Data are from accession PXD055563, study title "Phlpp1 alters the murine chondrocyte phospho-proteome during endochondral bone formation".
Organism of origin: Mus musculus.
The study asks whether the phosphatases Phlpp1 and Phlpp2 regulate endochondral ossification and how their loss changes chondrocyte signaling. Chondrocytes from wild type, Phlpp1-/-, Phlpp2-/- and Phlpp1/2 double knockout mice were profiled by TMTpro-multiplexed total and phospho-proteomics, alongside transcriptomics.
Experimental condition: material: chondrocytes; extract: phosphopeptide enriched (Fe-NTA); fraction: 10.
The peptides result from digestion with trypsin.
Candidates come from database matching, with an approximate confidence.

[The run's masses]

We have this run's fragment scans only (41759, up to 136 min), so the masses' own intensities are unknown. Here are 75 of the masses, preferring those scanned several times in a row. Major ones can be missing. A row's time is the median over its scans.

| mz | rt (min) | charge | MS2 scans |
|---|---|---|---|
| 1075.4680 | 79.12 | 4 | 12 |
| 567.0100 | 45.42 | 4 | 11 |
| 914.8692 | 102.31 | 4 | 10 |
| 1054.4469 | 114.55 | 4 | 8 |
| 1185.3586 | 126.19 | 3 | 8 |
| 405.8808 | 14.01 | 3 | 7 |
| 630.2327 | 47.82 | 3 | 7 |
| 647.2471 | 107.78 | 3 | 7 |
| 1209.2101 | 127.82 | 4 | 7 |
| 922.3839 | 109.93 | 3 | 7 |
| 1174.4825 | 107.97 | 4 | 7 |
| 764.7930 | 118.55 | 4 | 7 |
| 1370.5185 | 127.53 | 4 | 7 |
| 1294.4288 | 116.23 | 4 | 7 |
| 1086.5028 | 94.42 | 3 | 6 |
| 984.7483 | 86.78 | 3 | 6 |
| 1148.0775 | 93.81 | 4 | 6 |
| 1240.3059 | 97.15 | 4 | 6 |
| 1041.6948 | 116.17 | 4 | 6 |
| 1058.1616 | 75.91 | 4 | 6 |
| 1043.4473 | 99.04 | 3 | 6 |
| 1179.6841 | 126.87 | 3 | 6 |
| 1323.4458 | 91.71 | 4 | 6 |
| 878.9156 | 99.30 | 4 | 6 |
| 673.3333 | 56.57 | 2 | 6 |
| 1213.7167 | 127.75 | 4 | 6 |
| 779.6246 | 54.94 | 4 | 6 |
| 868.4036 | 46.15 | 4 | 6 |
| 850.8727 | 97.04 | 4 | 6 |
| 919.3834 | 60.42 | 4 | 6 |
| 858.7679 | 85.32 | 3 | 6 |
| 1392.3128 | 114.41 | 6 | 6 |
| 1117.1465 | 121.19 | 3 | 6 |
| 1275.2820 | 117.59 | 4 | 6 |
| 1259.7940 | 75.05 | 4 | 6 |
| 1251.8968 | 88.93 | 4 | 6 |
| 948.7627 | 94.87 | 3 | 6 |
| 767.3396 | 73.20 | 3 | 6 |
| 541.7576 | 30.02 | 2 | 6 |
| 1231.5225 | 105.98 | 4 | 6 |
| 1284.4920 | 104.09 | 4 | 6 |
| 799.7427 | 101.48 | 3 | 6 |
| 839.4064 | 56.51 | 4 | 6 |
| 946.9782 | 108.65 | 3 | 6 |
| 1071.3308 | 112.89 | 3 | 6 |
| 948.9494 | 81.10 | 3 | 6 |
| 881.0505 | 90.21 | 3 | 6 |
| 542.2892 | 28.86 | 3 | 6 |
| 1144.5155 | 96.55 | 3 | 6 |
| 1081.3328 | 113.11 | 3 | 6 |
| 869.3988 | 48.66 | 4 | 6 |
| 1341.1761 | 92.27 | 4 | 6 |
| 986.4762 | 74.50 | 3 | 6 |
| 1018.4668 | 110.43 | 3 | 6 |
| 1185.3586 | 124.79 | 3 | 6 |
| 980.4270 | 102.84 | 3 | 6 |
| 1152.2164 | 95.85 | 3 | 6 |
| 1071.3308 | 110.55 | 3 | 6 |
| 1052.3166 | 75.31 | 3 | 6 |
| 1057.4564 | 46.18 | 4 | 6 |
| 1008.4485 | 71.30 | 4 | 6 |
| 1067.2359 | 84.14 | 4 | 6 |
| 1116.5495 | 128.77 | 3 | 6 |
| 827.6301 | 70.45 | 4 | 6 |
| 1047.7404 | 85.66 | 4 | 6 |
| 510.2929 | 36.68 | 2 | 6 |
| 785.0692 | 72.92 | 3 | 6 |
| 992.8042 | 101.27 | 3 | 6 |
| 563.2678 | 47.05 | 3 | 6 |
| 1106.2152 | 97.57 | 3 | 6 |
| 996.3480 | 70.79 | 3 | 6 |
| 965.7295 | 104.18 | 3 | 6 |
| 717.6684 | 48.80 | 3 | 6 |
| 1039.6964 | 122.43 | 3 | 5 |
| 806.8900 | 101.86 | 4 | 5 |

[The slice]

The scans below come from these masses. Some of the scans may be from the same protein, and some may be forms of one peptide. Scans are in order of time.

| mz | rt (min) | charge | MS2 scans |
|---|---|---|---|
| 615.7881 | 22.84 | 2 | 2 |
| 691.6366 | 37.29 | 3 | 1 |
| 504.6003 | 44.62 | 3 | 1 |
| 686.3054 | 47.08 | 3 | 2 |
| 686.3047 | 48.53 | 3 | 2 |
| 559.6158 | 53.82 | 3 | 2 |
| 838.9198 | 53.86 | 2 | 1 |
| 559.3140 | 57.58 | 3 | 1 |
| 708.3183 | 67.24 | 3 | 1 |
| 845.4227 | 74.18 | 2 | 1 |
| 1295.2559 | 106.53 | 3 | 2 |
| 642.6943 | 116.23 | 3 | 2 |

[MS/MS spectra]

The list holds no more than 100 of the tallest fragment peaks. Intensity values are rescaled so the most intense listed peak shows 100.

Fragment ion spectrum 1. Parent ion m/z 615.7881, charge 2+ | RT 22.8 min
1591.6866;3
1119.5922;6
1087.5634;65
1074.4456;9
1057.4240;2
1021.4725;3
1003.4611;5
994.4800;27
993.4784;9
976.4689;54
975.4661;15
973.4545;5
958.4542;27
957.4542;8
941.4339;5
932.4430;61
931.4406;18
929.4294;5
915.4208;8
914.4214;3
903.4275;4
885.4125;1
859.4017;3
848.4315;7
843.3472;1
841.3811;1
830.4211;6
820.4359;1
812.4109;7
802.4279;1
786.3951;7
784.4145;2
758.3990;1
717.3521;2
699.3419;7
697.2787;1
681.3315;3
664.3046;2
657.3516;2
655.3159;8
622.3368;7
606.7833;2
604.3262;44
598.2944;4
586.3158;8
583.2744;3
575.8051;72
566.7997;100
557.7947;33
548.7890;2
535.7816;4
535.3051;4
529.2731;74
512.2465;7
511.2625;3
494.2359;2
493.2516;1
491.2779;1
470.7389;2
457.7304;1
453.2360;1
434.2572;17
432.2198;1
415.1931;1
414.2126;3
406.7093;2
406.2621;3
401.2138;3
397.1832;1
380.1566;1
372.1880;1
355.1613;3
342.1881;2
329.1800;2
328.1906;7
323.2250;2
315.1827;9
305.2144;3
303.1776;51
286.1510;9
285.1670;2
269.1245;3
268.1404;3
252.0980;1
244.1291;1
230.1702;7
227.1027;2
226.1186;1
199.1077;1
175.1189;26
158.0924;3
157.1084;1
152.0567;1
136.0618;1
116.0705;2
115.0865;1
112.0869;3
Fragment ions: 175.1189 -> y1, 303.1776 -> y2, 432.2198 -> y3, 529.2731 -> y4, 434.2572 -> b1, 535.3051 -> b2, 157.1084 -> y1-H2O, 158.0924 -> y1-NH3, 285.1670 -> y2-H2O, 286.1510 -> y2-NH3, 414.2126 -> y3-H2O, 415.1931 -> y3-NH3, 511.2625 -> y4-H2O, 512.2465 -> y4-NH3, 598.2944 -> y5-H3PO4, 699.3419 -> y6-H3PO4, 604.3262 -> b3-H3PO4, 830.4211 -> b5-H3PO4, 406.2621 -> a1, 566.7997 -> precursor-H3PO4^2+, 606.7833 -> precursor-H2O^2+, 355.1613 -> internal PEQ, 112.0869 -> imm(R-NH3), 305.2144 -> intact tag
Sequence: [TMTpro]-ETS[Phospho]PEQR
Conf.: confident
Source protein: Desmin (Des, P31001)

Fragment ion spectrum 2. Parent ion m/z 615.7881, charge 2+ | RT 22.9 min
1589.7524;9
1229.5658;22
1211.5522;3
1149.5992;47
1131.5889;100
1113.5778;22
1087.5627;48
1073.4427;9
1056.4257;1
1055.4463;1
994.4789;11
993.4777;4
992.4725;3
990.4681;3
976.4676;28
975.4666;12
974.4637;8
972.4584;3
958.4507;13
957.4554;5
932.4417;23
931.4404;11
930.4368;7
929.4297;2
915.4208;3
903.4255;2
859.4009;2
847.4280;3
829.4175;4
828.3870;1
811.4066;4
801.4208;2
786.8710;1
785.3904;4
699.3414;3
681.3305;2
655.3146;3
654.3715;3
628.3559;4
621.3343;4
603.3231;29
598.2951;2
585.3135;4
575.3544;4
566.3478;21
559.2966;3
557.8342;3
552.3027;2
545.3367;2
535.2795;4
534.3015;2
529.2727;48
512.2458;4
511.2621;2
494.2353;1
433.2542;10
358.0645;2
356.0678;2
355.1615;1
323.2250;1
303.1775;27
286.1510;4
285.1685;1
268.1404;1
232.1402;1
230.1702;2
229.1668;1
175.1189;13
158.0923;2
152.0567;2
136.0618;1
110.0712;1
The same precursor as scan 1 and at about the same time. Recurring here: scan 1's y1, y2 and y4.
Fragment ions: 175.1189 -> y1, 303.1775 -> y2, 529.2727 -> y4, 158.0923 -> y1-NH3, 285.1685 -> y2-H2O, 286.1510 -> y2-NH3, 511.2621 -> y4-H2O, 512.2458 -> y4-NH3, 598.2951 -> y5-H3PO4, 699.3414 -> y6-H3PO4
Sequence: [TMTpro]-ETS[Phospho]PEQR
Conf.: fairly confident
Alternatives: [TMTpro]-ET[Phospho]SPEQR (doubtful)
Source protein: Desmin (Des, P31001)

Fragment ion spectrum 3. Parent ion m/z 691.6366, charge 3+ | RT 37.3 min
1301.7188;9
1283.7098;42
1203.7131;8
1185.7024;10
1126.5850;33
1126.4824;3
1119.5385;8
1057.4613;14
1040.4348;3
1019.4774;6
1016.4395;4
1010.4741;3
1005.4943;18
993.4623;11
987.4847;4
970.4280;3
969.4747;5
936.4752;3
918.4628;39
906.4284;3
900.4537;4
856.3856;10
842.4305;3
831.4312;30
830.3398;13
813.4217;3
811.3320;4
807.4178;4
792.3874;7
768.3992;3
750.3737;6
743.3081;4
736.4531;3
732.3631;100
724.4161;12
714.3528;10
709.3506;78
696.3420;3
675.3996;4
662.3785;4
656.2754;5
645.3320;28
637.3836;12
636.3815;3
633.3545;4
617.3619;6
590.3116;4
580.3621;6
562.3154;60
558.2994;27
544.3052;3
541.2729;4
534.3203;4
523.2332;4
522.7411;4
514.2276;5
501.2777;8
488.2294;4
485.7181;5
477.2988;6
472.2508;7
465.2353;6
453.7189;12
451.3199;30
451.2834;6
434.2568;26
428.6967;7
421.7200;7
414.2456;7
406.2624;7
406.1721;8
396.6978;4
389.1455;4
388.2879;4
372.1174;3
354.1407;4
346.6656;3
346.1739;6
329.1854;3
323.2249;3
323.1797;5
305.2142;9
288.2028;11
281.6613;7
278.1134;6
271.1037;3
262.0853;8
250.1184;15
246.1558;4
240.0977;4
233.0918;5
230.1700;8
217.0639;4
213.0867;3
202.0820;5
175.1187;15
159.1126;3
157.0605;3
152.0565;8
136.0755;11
Fragment ions: 175.1187 -> y1, 288.2028 -> y2, 656.2754 -> y6, 743.3081 -> y7, 830.3398 -> y8, 1016.4395 -> y10, 434.2568 -> b1, 562.3154 -> b2, 709.3506 -> b3, 856.3856 -> b4, 970.4280 -> b5, 1057.4613 -> b6, 414.2456 -> y4-H3PO4, 501.2777 -> y5-H3PO4, 558.2994 -> y6-H3PO4, 645.3320 -> y7-H3PO4, 732.3631 -> y8-H3PO4, 831.4312 -> y9-H3PO4, 918.4628 -> y10-H3PO4, 1005.4943 -> y11-H3PO4, 1119.5385 -> y12-H3PO4, 544.3052 -> b2-H2O, 792.3874 -> b4-CH4SO, 906.4284 -> b5-CH4SO, 993.4623 -> b6-CH4SO, 1040.4348 -> b6-NH3, 1126.4824 -> b7-H2O, 406.2624 -> a1, 534.3203 -> a2, 202.0820 -> internal NS, 262.0853 -> internal M[Oxidation]N, 305.2142 -> intact tag
Sequence: [TMTpro]-EQM[Oxidation]M[Oxidation]NSSVSSGSGS[Phospho]LR
Conf.: fairly confident
Alternatives: [TMTpro]-EQM[Oxidation]M[Oxidation]NSSVSSGS[Phospho]GSLR (doubtful)
Source protein: Isoform 2 of Disks large homolog 1 (Dlg1, Q811D0-2) (or a close relative)

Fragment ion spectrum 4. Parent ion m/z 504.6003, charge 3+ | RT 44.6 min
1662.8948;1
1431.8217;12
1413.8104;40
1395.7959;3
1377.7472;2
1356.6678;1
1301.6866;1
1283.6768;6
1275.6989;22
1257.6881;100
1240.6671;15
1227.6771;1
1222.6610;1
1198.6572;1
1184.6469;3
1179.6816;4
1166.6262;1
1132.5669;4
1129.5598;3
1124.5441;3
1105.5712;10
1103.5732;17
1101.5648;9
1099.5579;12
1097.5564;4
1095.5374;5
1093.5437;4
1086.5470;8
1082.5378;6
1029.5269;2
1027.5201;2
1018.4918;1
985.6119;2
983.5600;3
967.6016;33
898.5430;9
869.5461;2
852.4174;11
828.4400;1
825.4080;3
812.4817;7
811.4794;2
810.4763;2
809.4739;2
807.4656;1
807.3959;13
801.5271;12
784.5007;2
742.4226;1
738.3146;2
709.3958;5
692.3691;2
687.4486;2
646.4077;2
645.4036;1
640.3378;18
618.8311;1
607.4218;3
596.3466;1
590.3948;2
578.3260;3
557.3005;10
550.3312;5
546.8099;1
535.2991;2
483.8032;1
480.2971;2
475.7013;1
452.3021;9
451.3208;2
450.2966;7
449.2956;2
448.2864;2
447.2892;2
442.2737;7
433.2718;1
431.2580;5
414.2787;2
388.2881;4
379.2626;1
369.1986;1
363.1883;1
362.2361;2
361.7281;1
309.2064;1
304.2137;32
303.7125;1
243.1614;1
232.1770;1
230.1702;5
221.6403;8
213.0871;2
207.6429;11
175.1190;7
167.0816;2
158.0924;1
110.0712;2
Fragment ions: 175.1190 -> y1, 607.4218 -> y2, 304.2137 -> y2^2+, 361.7281 -> y3^2+, 983.5600 -> y5, 362.2361 -> b1, 158.0924 -> y1-NH3, 590.3948 -> y2-NH3, 431.2580 -> b2-H3PO4, 578.3260 -> b3-H3PO4, 692.3691 -> b4-H3PO4, 807.3959 -> b5-H3PO4
Sequence: [TMTpro]-GS[Phospho]FNDK[TMTpro]R
Conf.: fairly confident
Source protein: Isoform 2 of Disks large homolog 1 (Dlg1, Q811D0-2) (or a close relative)

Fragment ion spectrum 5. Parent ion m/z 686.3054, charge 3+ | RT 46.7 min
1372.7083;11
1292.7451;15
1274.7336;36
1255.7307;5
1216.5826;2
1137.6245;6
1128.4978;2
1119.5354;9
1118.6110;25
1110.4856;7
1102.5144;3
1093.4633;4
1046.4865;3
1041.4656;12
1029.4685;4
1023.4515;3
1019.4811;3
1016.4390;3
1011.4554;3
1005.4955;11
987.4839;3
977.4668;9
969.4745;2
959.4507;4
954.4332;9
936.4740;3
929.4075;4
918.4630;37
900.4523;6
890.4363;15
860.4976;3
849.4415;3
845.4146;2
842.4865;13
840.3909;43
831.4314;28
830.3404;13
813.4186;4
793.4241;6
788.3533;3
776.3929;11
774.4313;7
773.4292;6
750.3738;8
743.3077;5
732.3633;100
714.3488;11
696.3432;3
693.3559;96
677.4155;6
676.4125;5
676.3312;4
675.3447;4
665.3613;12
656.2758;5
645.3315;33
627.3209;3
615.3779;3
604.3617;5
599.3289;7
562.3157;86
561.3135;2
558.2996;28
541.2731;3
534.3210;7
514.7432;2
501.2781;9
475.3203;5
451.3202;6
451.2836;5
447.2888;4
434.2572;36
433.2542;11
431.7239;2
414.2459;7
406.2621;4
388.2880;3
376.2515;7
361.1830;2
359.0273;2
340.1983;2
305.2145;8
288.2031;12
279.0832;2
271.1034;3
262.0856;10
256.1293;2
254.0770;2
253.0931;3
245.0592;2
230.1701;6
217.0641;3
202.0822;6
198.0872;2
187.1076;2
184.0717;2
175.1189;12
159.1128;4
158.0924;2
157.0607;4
Against scan 3, this peptide measures about 15.99 Da lighter. Recurring here: scan 3's b1, b2, y1, y2, y6, y7, y8 and y10. Moved by the same mass: that scan's b3 to 693.3559, b4 to 840.3909, b5 to 954.4332, b6 to 1041.4656.
Fragment ions: 175.1189 -> y1, 288.2031 -> y2, 656.2758 -> y6, 743.3077 -> y7, 830.3404 -> y8, 929.4075 -> y9, 1016.4390 -> y10, 434.2572 -> b1, 562.3157 -> b2, 693.3559 -> b3, 840.3909 -> b4, 954.4332 -> b5, 1041.4656 -> b6, 1128.4978 -> b7, 158.0924 -> y1-NH3, 414.2459 -> y4-H3PO4, 501.2781 -> y5-H3PO4, 558.2996 -> y6-H3PO4, 645.3315 -> y7-H3PO4, 732.3633 -> y8-H3PO4, 831.4314 -> y9-H3PO4, 918.4630 -> y10-H3PO4, 1005.4955 -> y11-H3PO4, 1119.5354 -> y12-H3PO4, 675.3447 -> b3-H2O, 676.3312 -> b3-NH3, 776.3929 -> b4-CH4SO, 890.4363 -> b5-CH4SO, 977.4668 -> b6-CH4SO, 1023.4515 -> b6-H2O, 1110.4856 -> b7-H2O, 406.2621 -> a1, 534.3210 -> a2, 665.3613 -> a3, 159.1128 -> internal SV-CO, 184.0717 -> internal NS-H2O, 187.1076 -> internal SV, 202.0822 -> internal NS, 262.0856 -> internal M[Oxidation]N, 279.0832 -> internal MM[Oxidation], 305.2145 -> intact tag
Sequence: [TMTpro]-EQMM[Oxidation]NSSVSSGSGS[Phospho]LR
Conf.: fairly confident
Alternatives: [TMTpro]-EQMM[Oxidation]NSSVSSGS[Phospho]GSLR (doubtful)
Source protein: Isoform 2 of Disks large homolog 1 (Dlg1, Q811D0-2) (or a close relative)

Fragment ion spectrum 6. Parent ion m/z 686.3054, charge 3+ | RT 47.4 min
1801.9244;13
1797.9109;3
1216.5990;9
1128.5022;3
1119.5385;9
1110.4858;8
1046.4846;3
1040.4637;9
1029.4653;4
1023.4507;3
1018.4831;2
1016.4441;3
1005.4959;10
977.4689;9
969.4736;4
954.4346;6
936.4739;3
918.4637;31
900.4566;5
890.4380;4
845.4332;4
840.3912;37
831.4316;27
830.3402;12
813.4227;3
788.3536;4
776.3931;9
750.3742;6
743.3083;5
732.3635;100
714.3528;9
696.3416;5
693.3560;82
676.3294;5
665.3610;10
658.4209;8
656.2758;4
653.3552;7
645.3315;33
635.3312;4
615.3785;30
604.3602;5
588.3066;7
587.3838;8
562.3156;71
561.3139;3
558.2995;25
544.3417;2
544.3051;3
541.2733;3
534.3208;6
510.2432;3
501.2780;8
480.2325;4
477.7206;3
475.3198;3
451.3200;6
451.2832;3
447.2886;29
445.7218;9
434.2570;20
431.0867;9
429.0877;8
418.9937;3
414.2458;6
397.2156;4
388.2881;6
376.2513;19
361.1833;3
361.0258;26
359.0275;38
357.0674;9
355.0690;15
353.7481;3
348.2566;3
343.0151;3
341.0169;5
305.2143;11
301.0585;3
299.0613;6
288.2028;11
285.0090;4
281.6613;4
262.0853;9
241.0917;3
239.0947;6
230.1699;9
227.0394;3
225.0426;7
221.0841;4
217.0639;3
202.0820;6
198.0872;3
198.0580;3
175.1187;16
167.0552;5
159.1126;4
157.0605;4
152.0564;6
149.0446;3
Same precursor as scan 5. Recurring here: that scan's b5, b7, y1, y2, y6, y7, y8 and y10.
Fragment ions: 175.1187 -> y1, 288.2028 -> y2, 656.2758 -> y6, 743.3083 -> y7, 830.3402 -> y8, 1016.4441 -> y10, 434.2570 -> b1, 562.3156 -> b2, 693.3560 -> b3, 840.3912 -> b4, 954.4346 -> b5, 1128.5022 -> b7, 414.2458 -> y4-H3PO4, 501.2780 -> y5-H3PO4, 558.2995 -> y6-H3PO4, 645.3315 -> y7-H3PO4, 732.3635 -> y8-H3PO4, 831.4316 -> y9-H3PO4, 918.4637 -> y10-H3PO4, 1005.4959 -> y11-H3PO4, 1119.5385 -> y12-H3PO4, 544.3051 -> b2-H2O, 676.3294 -> b3-NH3, 776.3931 -> b4-CH4SO, 890.4380 -> b5-CH4SO, 977.4689 -> b6-CH4SO, 1023.4507 -> b6-H2O, 1110.4858 -> b7-H2O, 534.3208 -> a2, 665.3610 -> a3, 202.0820 -> internal NS, 262.0853 -> internal M[Oxidation]N, 305.2143 -> intact tag
Sequence: [TMTpro]-EQMM[Oxidation]NSSVSSGSGS[Phospho]LR
Conf.: fairly confident
Alternatives: [TMTpro]-EQMM[Oxidation]NSSVSSGS[Phospho]GSLR (doubtful)
Source protein: Isoform 2 of Disks large homolog 1 (Dlg1, Q811D0-2) (or a close relative)

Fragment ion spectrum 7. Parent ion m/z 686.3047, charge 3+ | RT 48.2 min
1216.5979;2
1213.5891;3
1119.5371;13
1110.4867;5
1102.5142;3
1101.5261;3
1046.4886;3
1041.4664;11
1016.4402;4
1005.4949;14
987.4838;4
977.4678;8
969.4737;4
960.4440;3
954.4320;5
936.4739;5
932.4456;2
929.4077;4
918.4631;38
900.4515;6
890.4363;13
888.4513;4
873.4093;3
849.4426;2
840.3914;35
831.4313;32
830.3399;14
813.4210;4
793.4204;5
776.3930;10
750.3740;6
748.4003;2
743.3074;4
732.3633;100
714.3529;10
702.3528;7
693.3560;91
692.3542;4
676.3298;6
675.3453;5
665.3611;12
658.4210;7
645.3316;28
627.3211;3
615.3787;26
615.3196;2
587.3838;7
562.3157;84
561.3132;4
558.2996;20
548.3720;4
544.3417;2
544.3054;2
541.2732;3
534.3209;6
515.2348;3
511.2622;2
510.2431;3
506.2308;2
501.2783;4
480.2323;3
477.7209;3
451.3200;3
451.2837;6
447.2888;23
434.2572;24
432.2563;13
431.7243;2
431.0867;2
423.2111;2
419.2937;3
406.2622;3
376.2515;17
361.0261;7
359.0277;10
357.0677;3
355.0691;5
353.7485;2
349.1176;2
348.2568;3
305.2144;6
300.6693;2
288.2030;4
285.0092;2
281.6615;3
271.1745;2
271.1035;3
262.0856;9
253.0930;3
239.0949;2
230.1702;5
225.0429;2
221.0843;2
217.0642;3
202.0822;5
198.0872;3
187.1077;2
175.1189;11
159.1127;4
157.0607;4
The same precursor as scan 5, but 2 min later. A modification may sit on another residue here, which would move the fragments between the two sites. Recurring here: scan 5's b5, b6, y1, y2, y7, y8, y9 and y10.
Fragment ions: 175.1189 -> y1, 288.2030 -> y2, 432.2563 -> y4, 743.3074 -> y7, 830.3399 -> y8, 929.4077 -> y9, 1016.4402 -> y10, 434.2572 -> b1, 562.3157 -> b2, 693.3560 -> b3, 840.3914 -> b4, 954.4320 -> b5, 1041.4664 -> b6, 271.1745 -> y2-NH3, 501.2783 -> y5-H3PO4, 558.2996 -> y6-H3PO4, 645.3316 -> y7-H3PO4, 732.3633 -> y8-H3PO4, 831.4313 -> y9-H3PO4, 918.4631 -> y10-H3PO4, 1005.4949 -> y11-H3PO4, 1119.5371 -> y12-H3PO4, 544.3054 -> b2-H2O, 675.3453 -> b3-H2O, 676.3298 -> b3-NH3, 776.3930 -> b4-CH4SO, 890.4363 -> b5-CH4SO, 977.4678 -> b6-CH4SO, 1110.4867 -> b7-H2O, 406.2622 -> a1, 534.3209 -> a2, 665.3611 -> a3, 159.1127 -> internal SV-CO, 187.1077 -> internal SV, 202.0822 -> internal NS, 262.0856 -> internal M[Oxidation]N, 349.1176 -> internal M[Oxidation]NS, 305.2144 -> intact tag
Sequence: [TMTpro]-EQMM[Oxidation]NSSVSSGS[Phospho]GSLR
Conf.: fairly confident
Source protein: Isoform 2 of Disks large homolog 1 (Dlg1, Q811D0-2) (or a close relative)

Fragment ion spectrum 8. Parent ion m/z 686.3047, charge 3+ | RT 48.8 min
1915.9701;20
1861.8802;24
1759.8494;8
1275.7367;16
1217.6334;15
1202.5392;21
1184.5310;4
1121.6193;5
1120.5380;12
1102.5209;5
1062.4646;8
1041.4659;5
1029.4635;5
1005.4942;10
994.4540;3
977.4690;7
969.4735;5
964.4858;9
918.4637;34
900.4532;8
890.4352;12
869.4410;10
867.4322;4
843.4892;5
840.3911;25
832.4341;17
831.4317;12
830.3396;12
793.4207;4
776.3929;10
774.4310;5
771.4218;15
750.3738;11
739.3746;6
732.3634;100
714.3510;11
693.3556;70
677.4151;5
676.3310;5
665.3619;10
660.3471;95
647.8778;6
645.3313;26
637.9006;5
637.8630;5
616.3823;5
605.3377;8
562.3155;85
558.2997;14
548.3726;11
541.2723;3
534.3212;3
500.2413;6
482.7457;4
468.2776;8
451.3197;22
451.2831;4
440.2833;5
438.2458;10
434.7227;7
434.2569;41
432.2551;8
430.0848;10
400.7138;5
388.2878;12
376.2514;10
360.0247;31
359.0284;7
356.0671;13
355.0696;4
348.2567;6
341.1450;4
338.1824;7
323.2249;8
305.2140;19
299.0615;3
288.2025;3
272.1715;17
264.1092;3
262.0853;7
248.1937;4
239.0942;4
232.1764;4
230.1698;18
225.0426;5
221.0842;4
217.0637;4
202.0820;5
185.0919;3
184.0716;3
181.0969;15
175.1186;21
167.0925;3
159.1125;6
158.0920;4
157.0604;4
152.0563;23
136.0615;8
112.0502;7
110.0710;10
Same precursor as scan 7. The peaks in common include that scan's b2, b3, b4, b6, y1, y2, y4 and y8.
Fragment ions: 175.1186 -> y1, 288.2025 -> y2, 432.2551 -> y4, 830.3396 -> y8, 434.2569 -> b1, 562.3155 -> b2, 693.3556 -> b3, 840.3911 -> b4, 1041.4659 -> b6, 158.0920 -> y1-NH3, 558.2997 -> y6-H3PO4, 645.3313 -> y7-H3PO4, 732.3634 -> y8-H3PO4, 831.4317 -> y9-H3PO4, 918.4637 -> y10-H3PO4, 1005.4942 -> y11-H3PO4, 676.3310 -> b3-NH3, 776.3929 -> b4-CH4SO, 890.4352 -> b5-CH4SO, 977.4690 -> b6-CH4SO, 534.3212 -> a2, 665.3619 -> a3, 305.2140 -> intact tag
Sequence: [TMTpro]-EQMM[Oxidation]NSSVSSGS[Phospho]GSLR
Conf.: fairly confident
Source protein: Isoform 2 of Disks large homolog 1 (Dlg1, Q811D0-2) (or a close relative)

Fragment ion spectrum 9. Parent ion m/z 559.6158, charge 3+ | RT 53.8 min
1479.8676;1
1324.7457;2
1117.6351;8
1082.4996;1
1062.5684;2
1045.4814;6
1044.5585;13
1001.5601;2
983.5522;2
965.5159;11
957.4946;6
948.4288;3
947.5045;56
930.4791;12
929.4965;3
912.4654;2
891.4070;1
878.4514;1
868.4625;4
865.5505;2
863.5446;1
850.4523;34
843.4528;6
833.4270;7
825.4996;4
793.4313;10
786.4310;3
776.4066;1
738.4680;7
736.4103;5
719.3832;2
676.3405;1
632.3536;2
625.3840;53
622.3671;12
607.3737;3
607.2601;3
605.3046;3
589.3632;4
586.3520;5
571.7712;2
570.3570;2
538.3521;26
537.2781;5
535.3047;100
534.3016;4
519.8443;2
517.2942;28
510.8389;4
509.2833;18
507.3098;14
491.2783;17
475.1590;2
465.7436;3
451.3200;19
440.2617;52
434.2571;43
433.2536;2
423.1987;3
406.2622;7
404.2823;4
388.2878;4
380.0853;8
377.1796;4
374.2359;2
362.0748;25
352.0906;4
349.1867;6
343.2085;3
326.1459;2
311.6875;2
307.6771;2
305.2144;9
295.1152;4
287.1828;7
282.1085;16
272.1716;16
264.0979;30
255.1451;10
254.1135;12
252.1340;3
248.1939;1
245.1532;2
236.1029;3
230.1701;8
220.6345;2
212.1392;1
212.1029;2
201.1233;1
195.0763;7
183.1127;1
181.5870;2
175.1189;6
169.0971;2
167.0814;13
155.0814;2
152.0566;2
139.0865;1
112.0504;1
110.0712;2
Fragment ions: 175.1189 -> y1, 272.1716 -> y2, 343.2085 -> y3, 440.2617 -> y4, 220.6345 -> y4^2+, 607.2601 -> y5, 891.4070 -> y8, 948.4288 -> y9, 1045.4814 -> y10, 571.7712 -> y11^2+, 434.2571 -> b1, 535.3047 -> b2, 632.3536 -> b3, 786.4310 -> b5, 843.4528 -> b6, 957.4946 -> b7, 255.1451 -> y2-NH3, 509.2833 -> y5-H3PO4, 622.3671 -> y6-H3PO4, 311.6875 -> y6-H3PO4^2+, 736.4103 -> y7-H3PO4, 793.4313 -> y8-H3PO4, 850.4523 -> y9-H3PO4, 947.5045 -> y10-H3PO4, 1044.5585 -> y11-H3PO4, 517.2942 -> b2-H2O, 406.2622 -> a1, 507.3098 -> a2, 929.4965 -> a7, 155.0814 -> internal PG, 169.0971 -> internal PA, 212.1029 -> internal PGG, 252.1340 -> internal PPG, 326.1459 -> internal PGGN, 423.1987 -> internal PPGGN, 305.2144 -> intact tag
Sequence: [TMTpro]-ETPPGGNLS[Phospho]PAPR
Conf.: confident
Source protein: Protein PRRC2A (Prrc2a, Q7TSC1)

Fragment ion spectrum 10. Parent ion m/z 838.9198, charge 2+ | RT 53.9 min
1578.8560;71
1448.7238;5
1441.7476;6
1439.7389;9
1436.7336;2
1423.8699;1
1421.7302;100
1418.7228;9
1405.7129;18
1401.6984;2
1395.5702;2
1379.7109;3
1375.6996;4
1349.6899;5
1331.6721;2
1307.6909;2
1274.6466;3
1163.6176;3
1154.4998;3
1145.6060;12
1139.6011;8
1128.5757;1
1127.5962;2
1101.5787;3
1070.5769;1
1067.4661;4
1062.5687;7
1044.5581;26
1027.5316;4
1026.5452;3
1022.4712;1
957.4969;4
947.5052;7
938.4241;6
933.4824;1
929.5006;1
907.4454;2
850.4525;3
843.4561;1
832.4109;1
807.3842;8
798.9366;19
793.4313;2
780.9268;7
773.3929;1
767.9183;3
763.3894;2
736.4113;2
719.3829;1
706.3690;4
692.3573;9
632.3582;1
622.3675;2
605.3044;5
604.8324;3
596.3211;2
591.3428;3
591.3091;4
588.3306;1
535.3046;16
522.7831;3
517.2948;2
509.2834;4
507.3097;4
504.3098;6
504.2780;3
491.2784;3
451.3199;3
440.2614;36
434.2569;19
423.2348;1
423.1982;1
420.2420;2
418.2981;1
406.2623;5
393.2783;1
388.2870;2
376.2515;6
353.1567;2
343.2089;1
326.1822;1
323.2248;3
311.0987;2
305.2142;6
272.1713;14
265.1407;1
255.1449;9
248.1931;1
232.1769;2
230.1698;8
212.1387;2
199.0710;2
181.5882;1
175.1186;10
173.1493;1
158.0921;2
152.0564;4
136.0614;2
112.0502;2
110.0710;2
The same neutral mass as scan 9, in a different charge state and at about the same time. Shared peaks include scan 9's b2, b3, b6, b7, y1, y2, y3 and y4.
Fragment ions: 175.1186 -> y1, 272.1713 -> y2, 343.2089 -> y3, 440.2614 -> y4, 434.2569 -> b1, 535.3046 -> b2, 632.3582 -> b3, 843.4561 -> b6, 957.4969 -> b7, 1070.5769 -> b8, 158.0921 -> y1-NH3, 255.1449 -> y2-NH3, 326.1822 -> y3-NH3, 423.2348 -> y4-NH3, 509.2834 -> y5-H3PO4, 622.3675 -> y6-H3PO4, 736.4113 -> y7-H3PO4, 793.4313 -> y8-H3PO4, 850.4525 -> y9-H3PO4, 947.5052 -> y10-H3PO4, 1044.5581 -> y11-H3PO4, 522.7831 -> y11-H3PO4^2+, 1145.6060 -> y12-H3PO4, 517.2948 -> b2-H2O, 1139.6011 -> b9-H3PO4, 1307.6909 -> b11-H3PO4, 406.2623 -> a1, 507.3097 -> a2, 929.5006 -> a7, 423.1982 -> internal PPGGN, 305.2142 -> intact tag
Sequence: [TMTpro]-ETPPGGNLS[Phospho]PAPR
Conf.: confident
Source protein: Protein PRRC2A (Prrc2a, Q7TSC1)

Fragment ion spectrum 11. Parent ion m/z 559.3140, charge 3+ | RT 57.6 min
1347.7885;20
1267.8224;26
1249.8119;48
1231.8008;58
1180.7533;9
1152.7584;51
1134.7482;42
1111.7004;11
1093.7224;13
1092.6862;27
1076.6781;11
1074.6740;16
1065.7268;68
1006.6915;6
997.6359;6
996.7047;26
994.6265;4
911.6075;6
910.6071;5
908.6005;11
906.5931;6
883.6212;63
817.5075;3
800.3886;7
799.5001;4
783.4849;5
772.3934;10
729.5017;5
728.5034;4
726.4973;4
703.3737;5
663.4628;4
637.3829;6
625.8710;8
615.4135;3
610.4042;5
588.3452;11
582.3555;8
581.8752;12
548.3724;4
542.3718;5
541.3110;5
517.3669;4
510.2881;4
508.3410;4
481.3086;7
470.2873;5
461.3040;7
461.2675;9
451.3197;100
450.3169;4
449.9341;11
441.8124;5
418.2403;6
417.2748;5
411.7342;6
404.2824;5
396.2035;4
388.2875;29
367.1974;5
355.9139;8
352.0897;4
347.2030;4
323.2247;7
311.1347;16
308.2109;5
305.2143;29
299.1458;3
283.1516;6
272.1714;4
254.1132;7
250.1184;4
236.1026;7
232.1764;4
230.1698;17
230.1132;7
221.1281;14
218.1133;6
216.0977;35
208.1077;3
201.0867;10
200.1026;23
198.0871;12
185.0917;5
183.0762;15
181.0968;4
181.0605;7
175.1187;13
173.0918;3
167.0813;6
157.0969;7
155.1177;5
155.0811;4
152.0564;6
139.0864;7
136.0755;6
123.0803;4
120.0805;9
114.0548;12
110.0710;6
Fragment ions: 451.3197 -> y1, 883.6212 -> y2, 996.7047 -> y3, 582.3555 -> y4^2+, 625.8710 -> y5^2+, 1347.7885 -> y6, 449.9341 -> y6^3+, 114.0548 -> b1, 201.0867 -> b2, 1065.7268 -> y4-H3PO4, 1152.7584 -> y5-H3PO4, 1249.8119 -> y6-H3PO4, 183.0762 -> b2-H2O, 311.1347 -> b3-H2O, 173.0918 -> a2, 352.0897 -> internal PSS[Phospho], 305.2143 -> intact tag
Sequence: [Acetyl]-ASQPSS[Phospho]LK[TMTpro]K[TMTpro]
Conf.: tentative
Alternatives: [Acetyl]-ASQPS[Phospho]SLK[TMTpro]K[TMTpro] (tentative); [Acetyl]-AS[Phospho]QPSSLK[TMTpro]K[TMTpro] (doubtful)
Source protein: Kinesin-like protein KIF11 (Kif11, Q6P9P6)

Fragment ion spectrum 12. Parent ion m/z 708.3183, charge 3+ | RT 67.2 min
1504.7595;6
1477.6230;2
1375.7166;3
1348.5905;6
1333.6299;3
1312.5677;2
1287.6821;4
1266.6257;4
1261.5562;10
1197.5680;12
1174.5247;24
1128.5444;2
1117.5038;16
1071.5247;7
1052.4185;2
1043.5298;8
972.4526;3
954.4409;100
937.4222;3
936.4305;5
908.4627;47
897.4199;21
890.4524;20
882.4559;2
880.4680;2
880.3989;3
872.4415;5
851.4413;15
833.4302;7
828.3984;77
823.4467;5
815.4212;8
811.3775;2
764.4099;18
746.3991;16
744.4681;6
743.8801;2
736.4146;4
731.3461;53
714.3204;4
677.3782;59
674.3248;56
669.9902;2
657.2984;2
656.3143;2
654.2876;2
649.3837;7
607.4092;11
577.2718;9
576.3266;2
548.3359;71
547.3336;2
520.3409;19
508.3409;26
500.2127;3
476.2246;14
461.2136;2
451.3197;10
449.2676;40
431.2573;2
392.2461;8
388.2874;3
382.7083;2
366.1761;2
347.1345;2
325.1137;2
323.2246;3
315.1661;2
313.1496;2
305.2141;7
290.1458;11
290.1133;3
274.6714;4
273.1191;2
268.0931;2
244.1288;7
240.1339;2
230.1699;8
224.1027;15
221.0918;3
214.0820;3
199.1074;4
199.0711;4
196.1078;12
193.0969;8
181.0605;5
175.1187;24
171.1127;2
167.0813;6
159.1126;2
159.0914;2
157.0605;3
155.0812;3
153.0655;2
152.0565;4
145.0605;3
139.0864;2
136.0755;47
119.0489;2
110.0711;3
Fragment ions: 175.1187 -> y1, 290.1458 -> y2, 476.2246 -> y3, 577.2718 -> y4, 674.3248 -> y5, 731.3461 -> y6, 366.1761 -> y6^2+, 828.3984 -> y7, 1052.4185 -> y9, 392.2461 -> b1, 449.2676 -> b2, 548.3359 -> b3, 677.3782 -> b4, 764.4099 -> b5, 851.4413 -> b6, 908.4627 -> b7, 1071.5247 -> b8, 1128.5444 -> b9, 273.1191 -> y2-NH3, 656.3143 -> y5-H2O, 657.2984 -> y5-NH3, 714.3204 -> y6-NH3, 811.3775 -> y7-NH3, 897.4199 -> y8-H3PO4, 954.4409 -> y9-H3PO4, 1117.5038 -> y10-H3PO4, 1174.5247 -> y11-H3PO4, 1261.5562 -> y12-H3PO4, 1348.5905 -> y13-H3PO4, 1477.6230 -> y14-H3PO4, 431.2573 -> b2-H2O, 746.3991 -> b5-H2O, 833.4302 -> b6-H2O, 890.4524 -> b7-H2O, 1197.5680 -> b10-H3PO4, 520.3409 -> a3, 649.3837 -> a4, 736.4146 -> a5, 823.4467 -> a6, 880.4680 -> a7, 1043.5298 -> a8, 145.0605 -> internal SG, 155.0812 -> internal PG, 171.1127 -> internal PT-CO, 193.0969 -> internal GY-CO, 199.1074 -> internal PT, 221.0918 -> internal GY, 500.2127 -> internal PTWD, 654.2876 -> internal PGPTWD, 136.0755 -> imm(Y), 159.0914 -> imm(W), 305.2141 -> intact tag
Sequence: [TMTpro]-SGVESSGYGS[Phospho]PGPTWDR
Conf.: confident
Source protein: ATP-dependent RNA helicase A (Dhx9, O70133)

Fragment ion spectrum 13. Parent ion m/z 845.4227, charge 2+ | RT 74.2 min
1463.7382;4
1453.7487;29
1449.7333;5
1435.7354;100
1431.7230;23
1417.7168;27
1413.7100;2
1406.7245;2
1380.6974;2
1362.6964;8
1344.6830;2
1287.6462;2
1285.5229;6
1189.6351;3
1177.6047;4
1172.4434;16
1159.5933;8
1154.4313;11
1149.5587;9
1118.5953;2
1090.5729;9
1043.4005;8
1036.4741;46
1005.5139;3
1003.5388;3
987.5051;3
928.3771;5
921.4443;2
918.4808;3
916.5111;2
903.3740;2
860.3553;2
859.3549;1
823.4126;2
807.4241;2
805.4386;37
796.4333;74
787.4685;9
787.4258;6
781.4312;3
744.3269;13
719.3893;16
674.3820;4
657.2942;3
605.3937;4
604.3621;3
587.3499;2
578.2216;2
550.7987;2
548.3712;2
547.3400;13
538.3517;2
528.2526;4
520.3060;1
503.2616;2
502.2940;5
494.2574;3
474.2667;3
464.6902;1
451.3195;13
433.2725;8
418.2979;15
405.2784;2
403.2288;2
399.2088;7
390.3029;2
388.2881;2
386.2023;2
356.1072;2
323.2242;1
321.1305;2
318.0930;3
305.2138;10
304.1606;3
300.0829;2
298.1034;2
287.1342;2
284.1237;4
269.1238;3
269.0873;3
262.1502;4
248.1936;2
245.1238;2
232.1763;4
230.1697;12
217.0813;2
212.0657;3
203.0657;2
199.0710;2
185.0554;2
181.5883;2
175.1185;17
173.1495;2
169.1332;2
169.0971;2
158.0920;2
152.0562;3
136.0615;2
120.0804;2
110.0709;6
Fragment ions: 175.1185 -> y1, 304.1606 -> y2, 403.2288 -> y3, 474.2667 -> y4, 587.3499 -> y5, 674.3820 -> y6, 787.4685 -> y7, 916.5111 -> y8, 1003.5388 -> y9, 1090.5729 -> y10, 433.2725 -> b1, 903.3740 -> b5, 158.0920 -> y1-NH3, 287.1342 -> y2-NH3, 386.2023 -> y3-NH3, 1159.5933 -> y11-H3PO4, 502.2940 -> b2-H3PO4, 918.4808 -> b6-H3PO4, 1005.5139 -> b7-H3PO4, 1118.5953 -> b8-H3PO4, 1189.6351 -> b9-H3PO4, 405.2784 -> a1, 796.4333 -> precursor-H3PO4^2+, 305.2138 -> intact tag
Sequence: [TMTpro]-QS[Phospho]SSEISLAVER
Conf.: leaning
Alternatives: [TMTpro]-QSS[Phospho]SEISLAVER (doubtful)
Source protein: Protein PRRC2A (Prrc2a, Q7TSC1)

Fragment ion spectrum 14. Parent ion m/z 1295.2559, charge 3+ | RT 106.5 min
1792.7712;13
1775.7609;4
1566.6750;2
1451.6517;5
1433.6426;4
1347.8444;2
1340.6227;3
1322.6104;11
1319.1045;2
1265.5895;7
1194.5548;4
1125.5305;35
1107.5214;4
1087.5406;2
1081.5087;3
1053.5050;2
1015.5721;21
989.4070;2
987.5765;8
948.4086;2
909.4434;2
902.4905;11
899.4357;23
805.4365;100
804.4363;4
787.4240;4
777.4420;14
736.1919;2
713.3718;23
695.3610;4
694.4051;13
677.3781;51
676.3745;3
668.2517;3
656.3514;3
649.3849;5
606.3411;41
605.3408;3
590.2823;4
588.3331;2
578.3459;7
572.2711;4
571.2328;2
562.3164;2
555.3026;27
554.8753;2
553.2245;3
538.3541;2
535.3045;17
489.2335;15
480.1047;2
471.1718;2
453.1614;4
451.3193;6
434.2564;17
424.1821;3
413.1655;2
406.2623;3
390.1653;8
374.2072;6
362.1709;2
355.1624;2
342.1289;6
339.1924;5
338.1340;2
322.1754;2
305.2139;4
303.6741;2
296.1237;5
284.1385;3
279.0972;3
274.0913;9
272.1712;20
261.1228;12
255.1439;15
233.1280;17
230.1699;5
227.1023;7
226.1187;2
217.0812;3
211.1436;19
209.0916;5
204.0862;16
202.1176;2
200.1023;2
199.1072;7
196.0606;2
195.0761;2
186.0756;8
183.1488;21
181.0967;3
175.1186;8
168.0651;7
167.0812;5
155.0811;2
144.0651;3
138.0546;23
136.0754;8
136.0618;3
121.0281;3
Fragment ions: 175.1186 -> y1, 272.1712 -> y2, 555.3026 -> y4, 656.3514 -> y5, 713.3718 -> y6, 899.4357 -> y8, 1125.5305 -> y10, 434.2564 -> b1, 535.3045 -> b2, 606.3411 -> b3, 677.3781 -> b4, 805.4365 -> b5, 902.4905 -> b6, 1015.5721 -> b7, 255.1439 -> y2-NH3, 695.3610 -> y6-H2O, 1107.5214 -> y10-H2O, 1194.5548 -> y11-H3PO4, 1265.5895 -> y12-H3PO4, 1322.6104 -> y13-H3PO4, 1451.6517 -> y14-H3PO4, 1566.6750 -> y15-H3PO4, 1792.7712 -> y17-H3PO4, 588.3331 -> b3-H2O, 787.4240 -> b5-H2O, 406.2623 -> a1, 578.3459 -> a3, 649.3849 -> a4, 777.4420 -> a5, 987.5765 -> a7, 181.0967 -> internal TP-H2O, 183.1488 -> internal PL-CO, 199.1072 -> internal TP, 200.1023 -> internal AQ, 209.0916 -> internal EP-H2O, 211.1436 -> internal PL, 217.0812 -> internal DT, 226.1187 -> internal QP, 227.1023 -> internal EP, 233.1280 -> internal PY-CO, 261.1228 -> internal PY, 279.0972 -> internal YD, 284.1385 -> internal PW, 342.1289 -> internal PED, 362.1709 -> internal TPY, 374.2072 -> internal PLY, 390.1653 -> internal PYE, 413.1655 -> internal PEGE, 471.1718 -> internal EPED, 489.2335 -> internal PLYD, 571.2328 -> internal PEGEGT, 590.2823 -> internal PLYDT, 136.0754 -> imm(Y), 305.2139 -> intact tag
Sequence: [TMTpro]-ETAAQPLPLYDTPYEPEDEGAS[Phospho]PEGEGTPWPR
Conf.: confident
Source protein: Src homology 2 domain containing F (Shf, A2AQ87)

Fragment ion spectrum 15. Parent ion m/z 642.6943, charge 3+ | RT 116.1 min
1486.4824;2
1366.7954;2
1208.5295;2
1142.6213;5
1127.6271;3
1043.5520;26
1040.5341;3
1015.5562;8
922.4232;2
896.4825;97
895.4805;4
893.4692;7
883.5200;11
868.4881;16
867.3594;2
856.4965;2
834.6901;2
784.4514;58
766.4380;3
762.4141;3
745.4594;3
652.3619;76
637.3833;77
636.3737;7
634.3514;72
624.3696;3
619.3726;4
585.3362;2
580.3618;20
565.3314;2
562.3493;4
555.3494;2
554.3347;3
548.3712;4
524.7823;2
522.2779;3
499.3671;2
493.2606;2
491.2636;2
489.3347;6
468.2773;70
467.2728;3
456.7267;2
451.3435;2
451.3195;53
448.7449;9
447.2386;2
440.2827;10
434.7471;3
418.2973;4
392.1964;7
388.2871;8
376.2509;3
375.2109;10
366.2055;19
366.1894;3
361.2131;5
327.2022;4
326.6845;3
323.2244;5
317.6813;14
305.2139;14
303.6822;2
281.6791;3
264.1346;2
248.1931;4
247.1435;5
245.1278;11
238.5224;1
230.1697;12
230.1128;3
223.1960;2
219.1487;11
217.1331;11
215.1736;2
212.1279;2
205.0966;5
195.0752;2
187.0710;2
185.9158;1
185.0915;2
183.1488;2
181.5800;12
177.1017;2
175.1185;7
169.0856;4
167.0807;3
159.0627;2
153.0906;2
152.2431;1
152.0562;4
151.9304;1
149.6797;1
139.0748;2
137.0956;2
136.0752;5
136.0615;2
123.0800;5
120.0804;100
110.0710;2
Fragment ions: 451.3195 -> y1, 580.3618 -> y2, 637.3833 -> y3, 784.4514 -> y4, 883.5200 -> y5, 468.2773 -> b1, 565.3314 -> b2, 652.3619 -> b3, 896.4825 -> b5, 1043.5520 -> b6, 1142.6213 -> b7, 562.3493 -> y2-H2O, 281.6791 -> y2-H2O^2+, 619.3726 -> y3-H2O, 766.4380 -> y4-H2O, 634.3514 -> b3-H2O, 440.2827 -> a1, 624.3696 -> a3, 868.4881 -> a5, 1015.5562 -> a6, 167.0807 -> internal PS-H2O, 177.1017 -> internal FG-CO, 185.0915 -> internal PS, 187.0710 -> internal GE, 205.0966 -> internal FG, 217.1331 -> internal PF-CO, 219.1487 -> internal FV-CO, 245.1278 -> internal PF, 247.1435 -> internal FV, 392.1964 -> internal PFF, 491.2636 -> internal PFFV, 120.0804 -> imm(F), 136.0752 -> imm(Y), 305.2139 -> intact tag
Sequence: [TMTpro]-YPSPFFVFGEK[TMTpro]
Conf.: confident
Source protein: ATP-dependent RNA helicase A (Dhx9, O70133)

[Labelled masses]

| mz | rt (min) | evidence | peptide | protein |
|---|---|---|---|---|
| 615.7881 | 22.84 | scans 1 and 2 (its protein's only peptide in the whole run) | [TMTpro]-ETS[Phospho]PEQR | Des (rests on one peptide) |
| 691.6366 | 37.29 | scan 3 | [TMTpro]-EQM[Oxidation]M[Oxidation]NSSVSSGSGS[Phospho]LR (site uncertain) | Dlg1 (or a close relative) |
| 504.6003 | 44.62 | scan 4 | [TMTpro]-GS[Phospho]FNDK[TMTpro]R | Dlg1 (or a close relative) |
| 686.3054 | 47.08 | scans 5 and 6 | [TMTpro]-EQMM[Oxidation]NSSVSSGSGS[Phospho]LR (site uncertain) | Dlg1 (or a close relative) |
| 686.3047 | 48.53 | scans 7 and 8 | [TMTpro]-EQMM[Oxidation]NSSVSSGS[Phospho]GSLR | Dlg1 (or a close relative) |
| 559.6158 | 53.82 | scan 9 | [TMTpro]-ETPPGGNLS[Phospho]PAPR | Prrc2a |
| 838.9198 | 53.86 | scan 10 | [TMTpro]-ETPPGGNLS[Phospho]PAPR | Prrc2a |
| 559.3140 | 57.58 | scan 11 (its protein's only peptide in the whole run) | [Acetyl]-ASQPSS[Phospho]LK[TMTpro]K[TMTpro] (site uncertain) | Kif11 (rests on one peptide) |
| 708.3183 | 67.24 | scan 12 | [TMTpro]-SGVESSGYGS[Phospho]PGPTWDR | Dhx9 |
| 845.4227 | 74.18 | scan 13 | [TMTpro]-QS[Phospho]SSEISLAVER (site uncertain) | Prrc2a |
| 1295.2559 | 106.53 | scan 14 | [TMTpro]-ETAAQPLPLYDTPYEPEDEGAS[Phospho]PEGEGTPWPR | Shf |
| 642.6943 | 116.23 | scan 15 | [TMTpro]-YPSPFFVFGEK[TMTpro] | Dhx9 |

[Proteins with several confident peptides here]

- Scans 3, 4, 5, 6, 7 and 8: 2 peptides of Isoform 2 of Disks large homolog 1 (Dlg1, Q811D0-2). These scans cover residues 529-544 and 636-642 of its 893 residues. Each could also come from a close relative.
- Scans 9, 10 and 13: 2 peptides of Protein PRRC2A (Prrc2a, Q7TSC1). These scans cover residues 453-464 and 994-1006 of its 2158 residues.
- Scans 12 and 15: 2 peptides of ATP-dependent RNA helicase A (Dhx9, O70133). These scans cover residues 127-143 and 1040-1050 of its 1380 residues.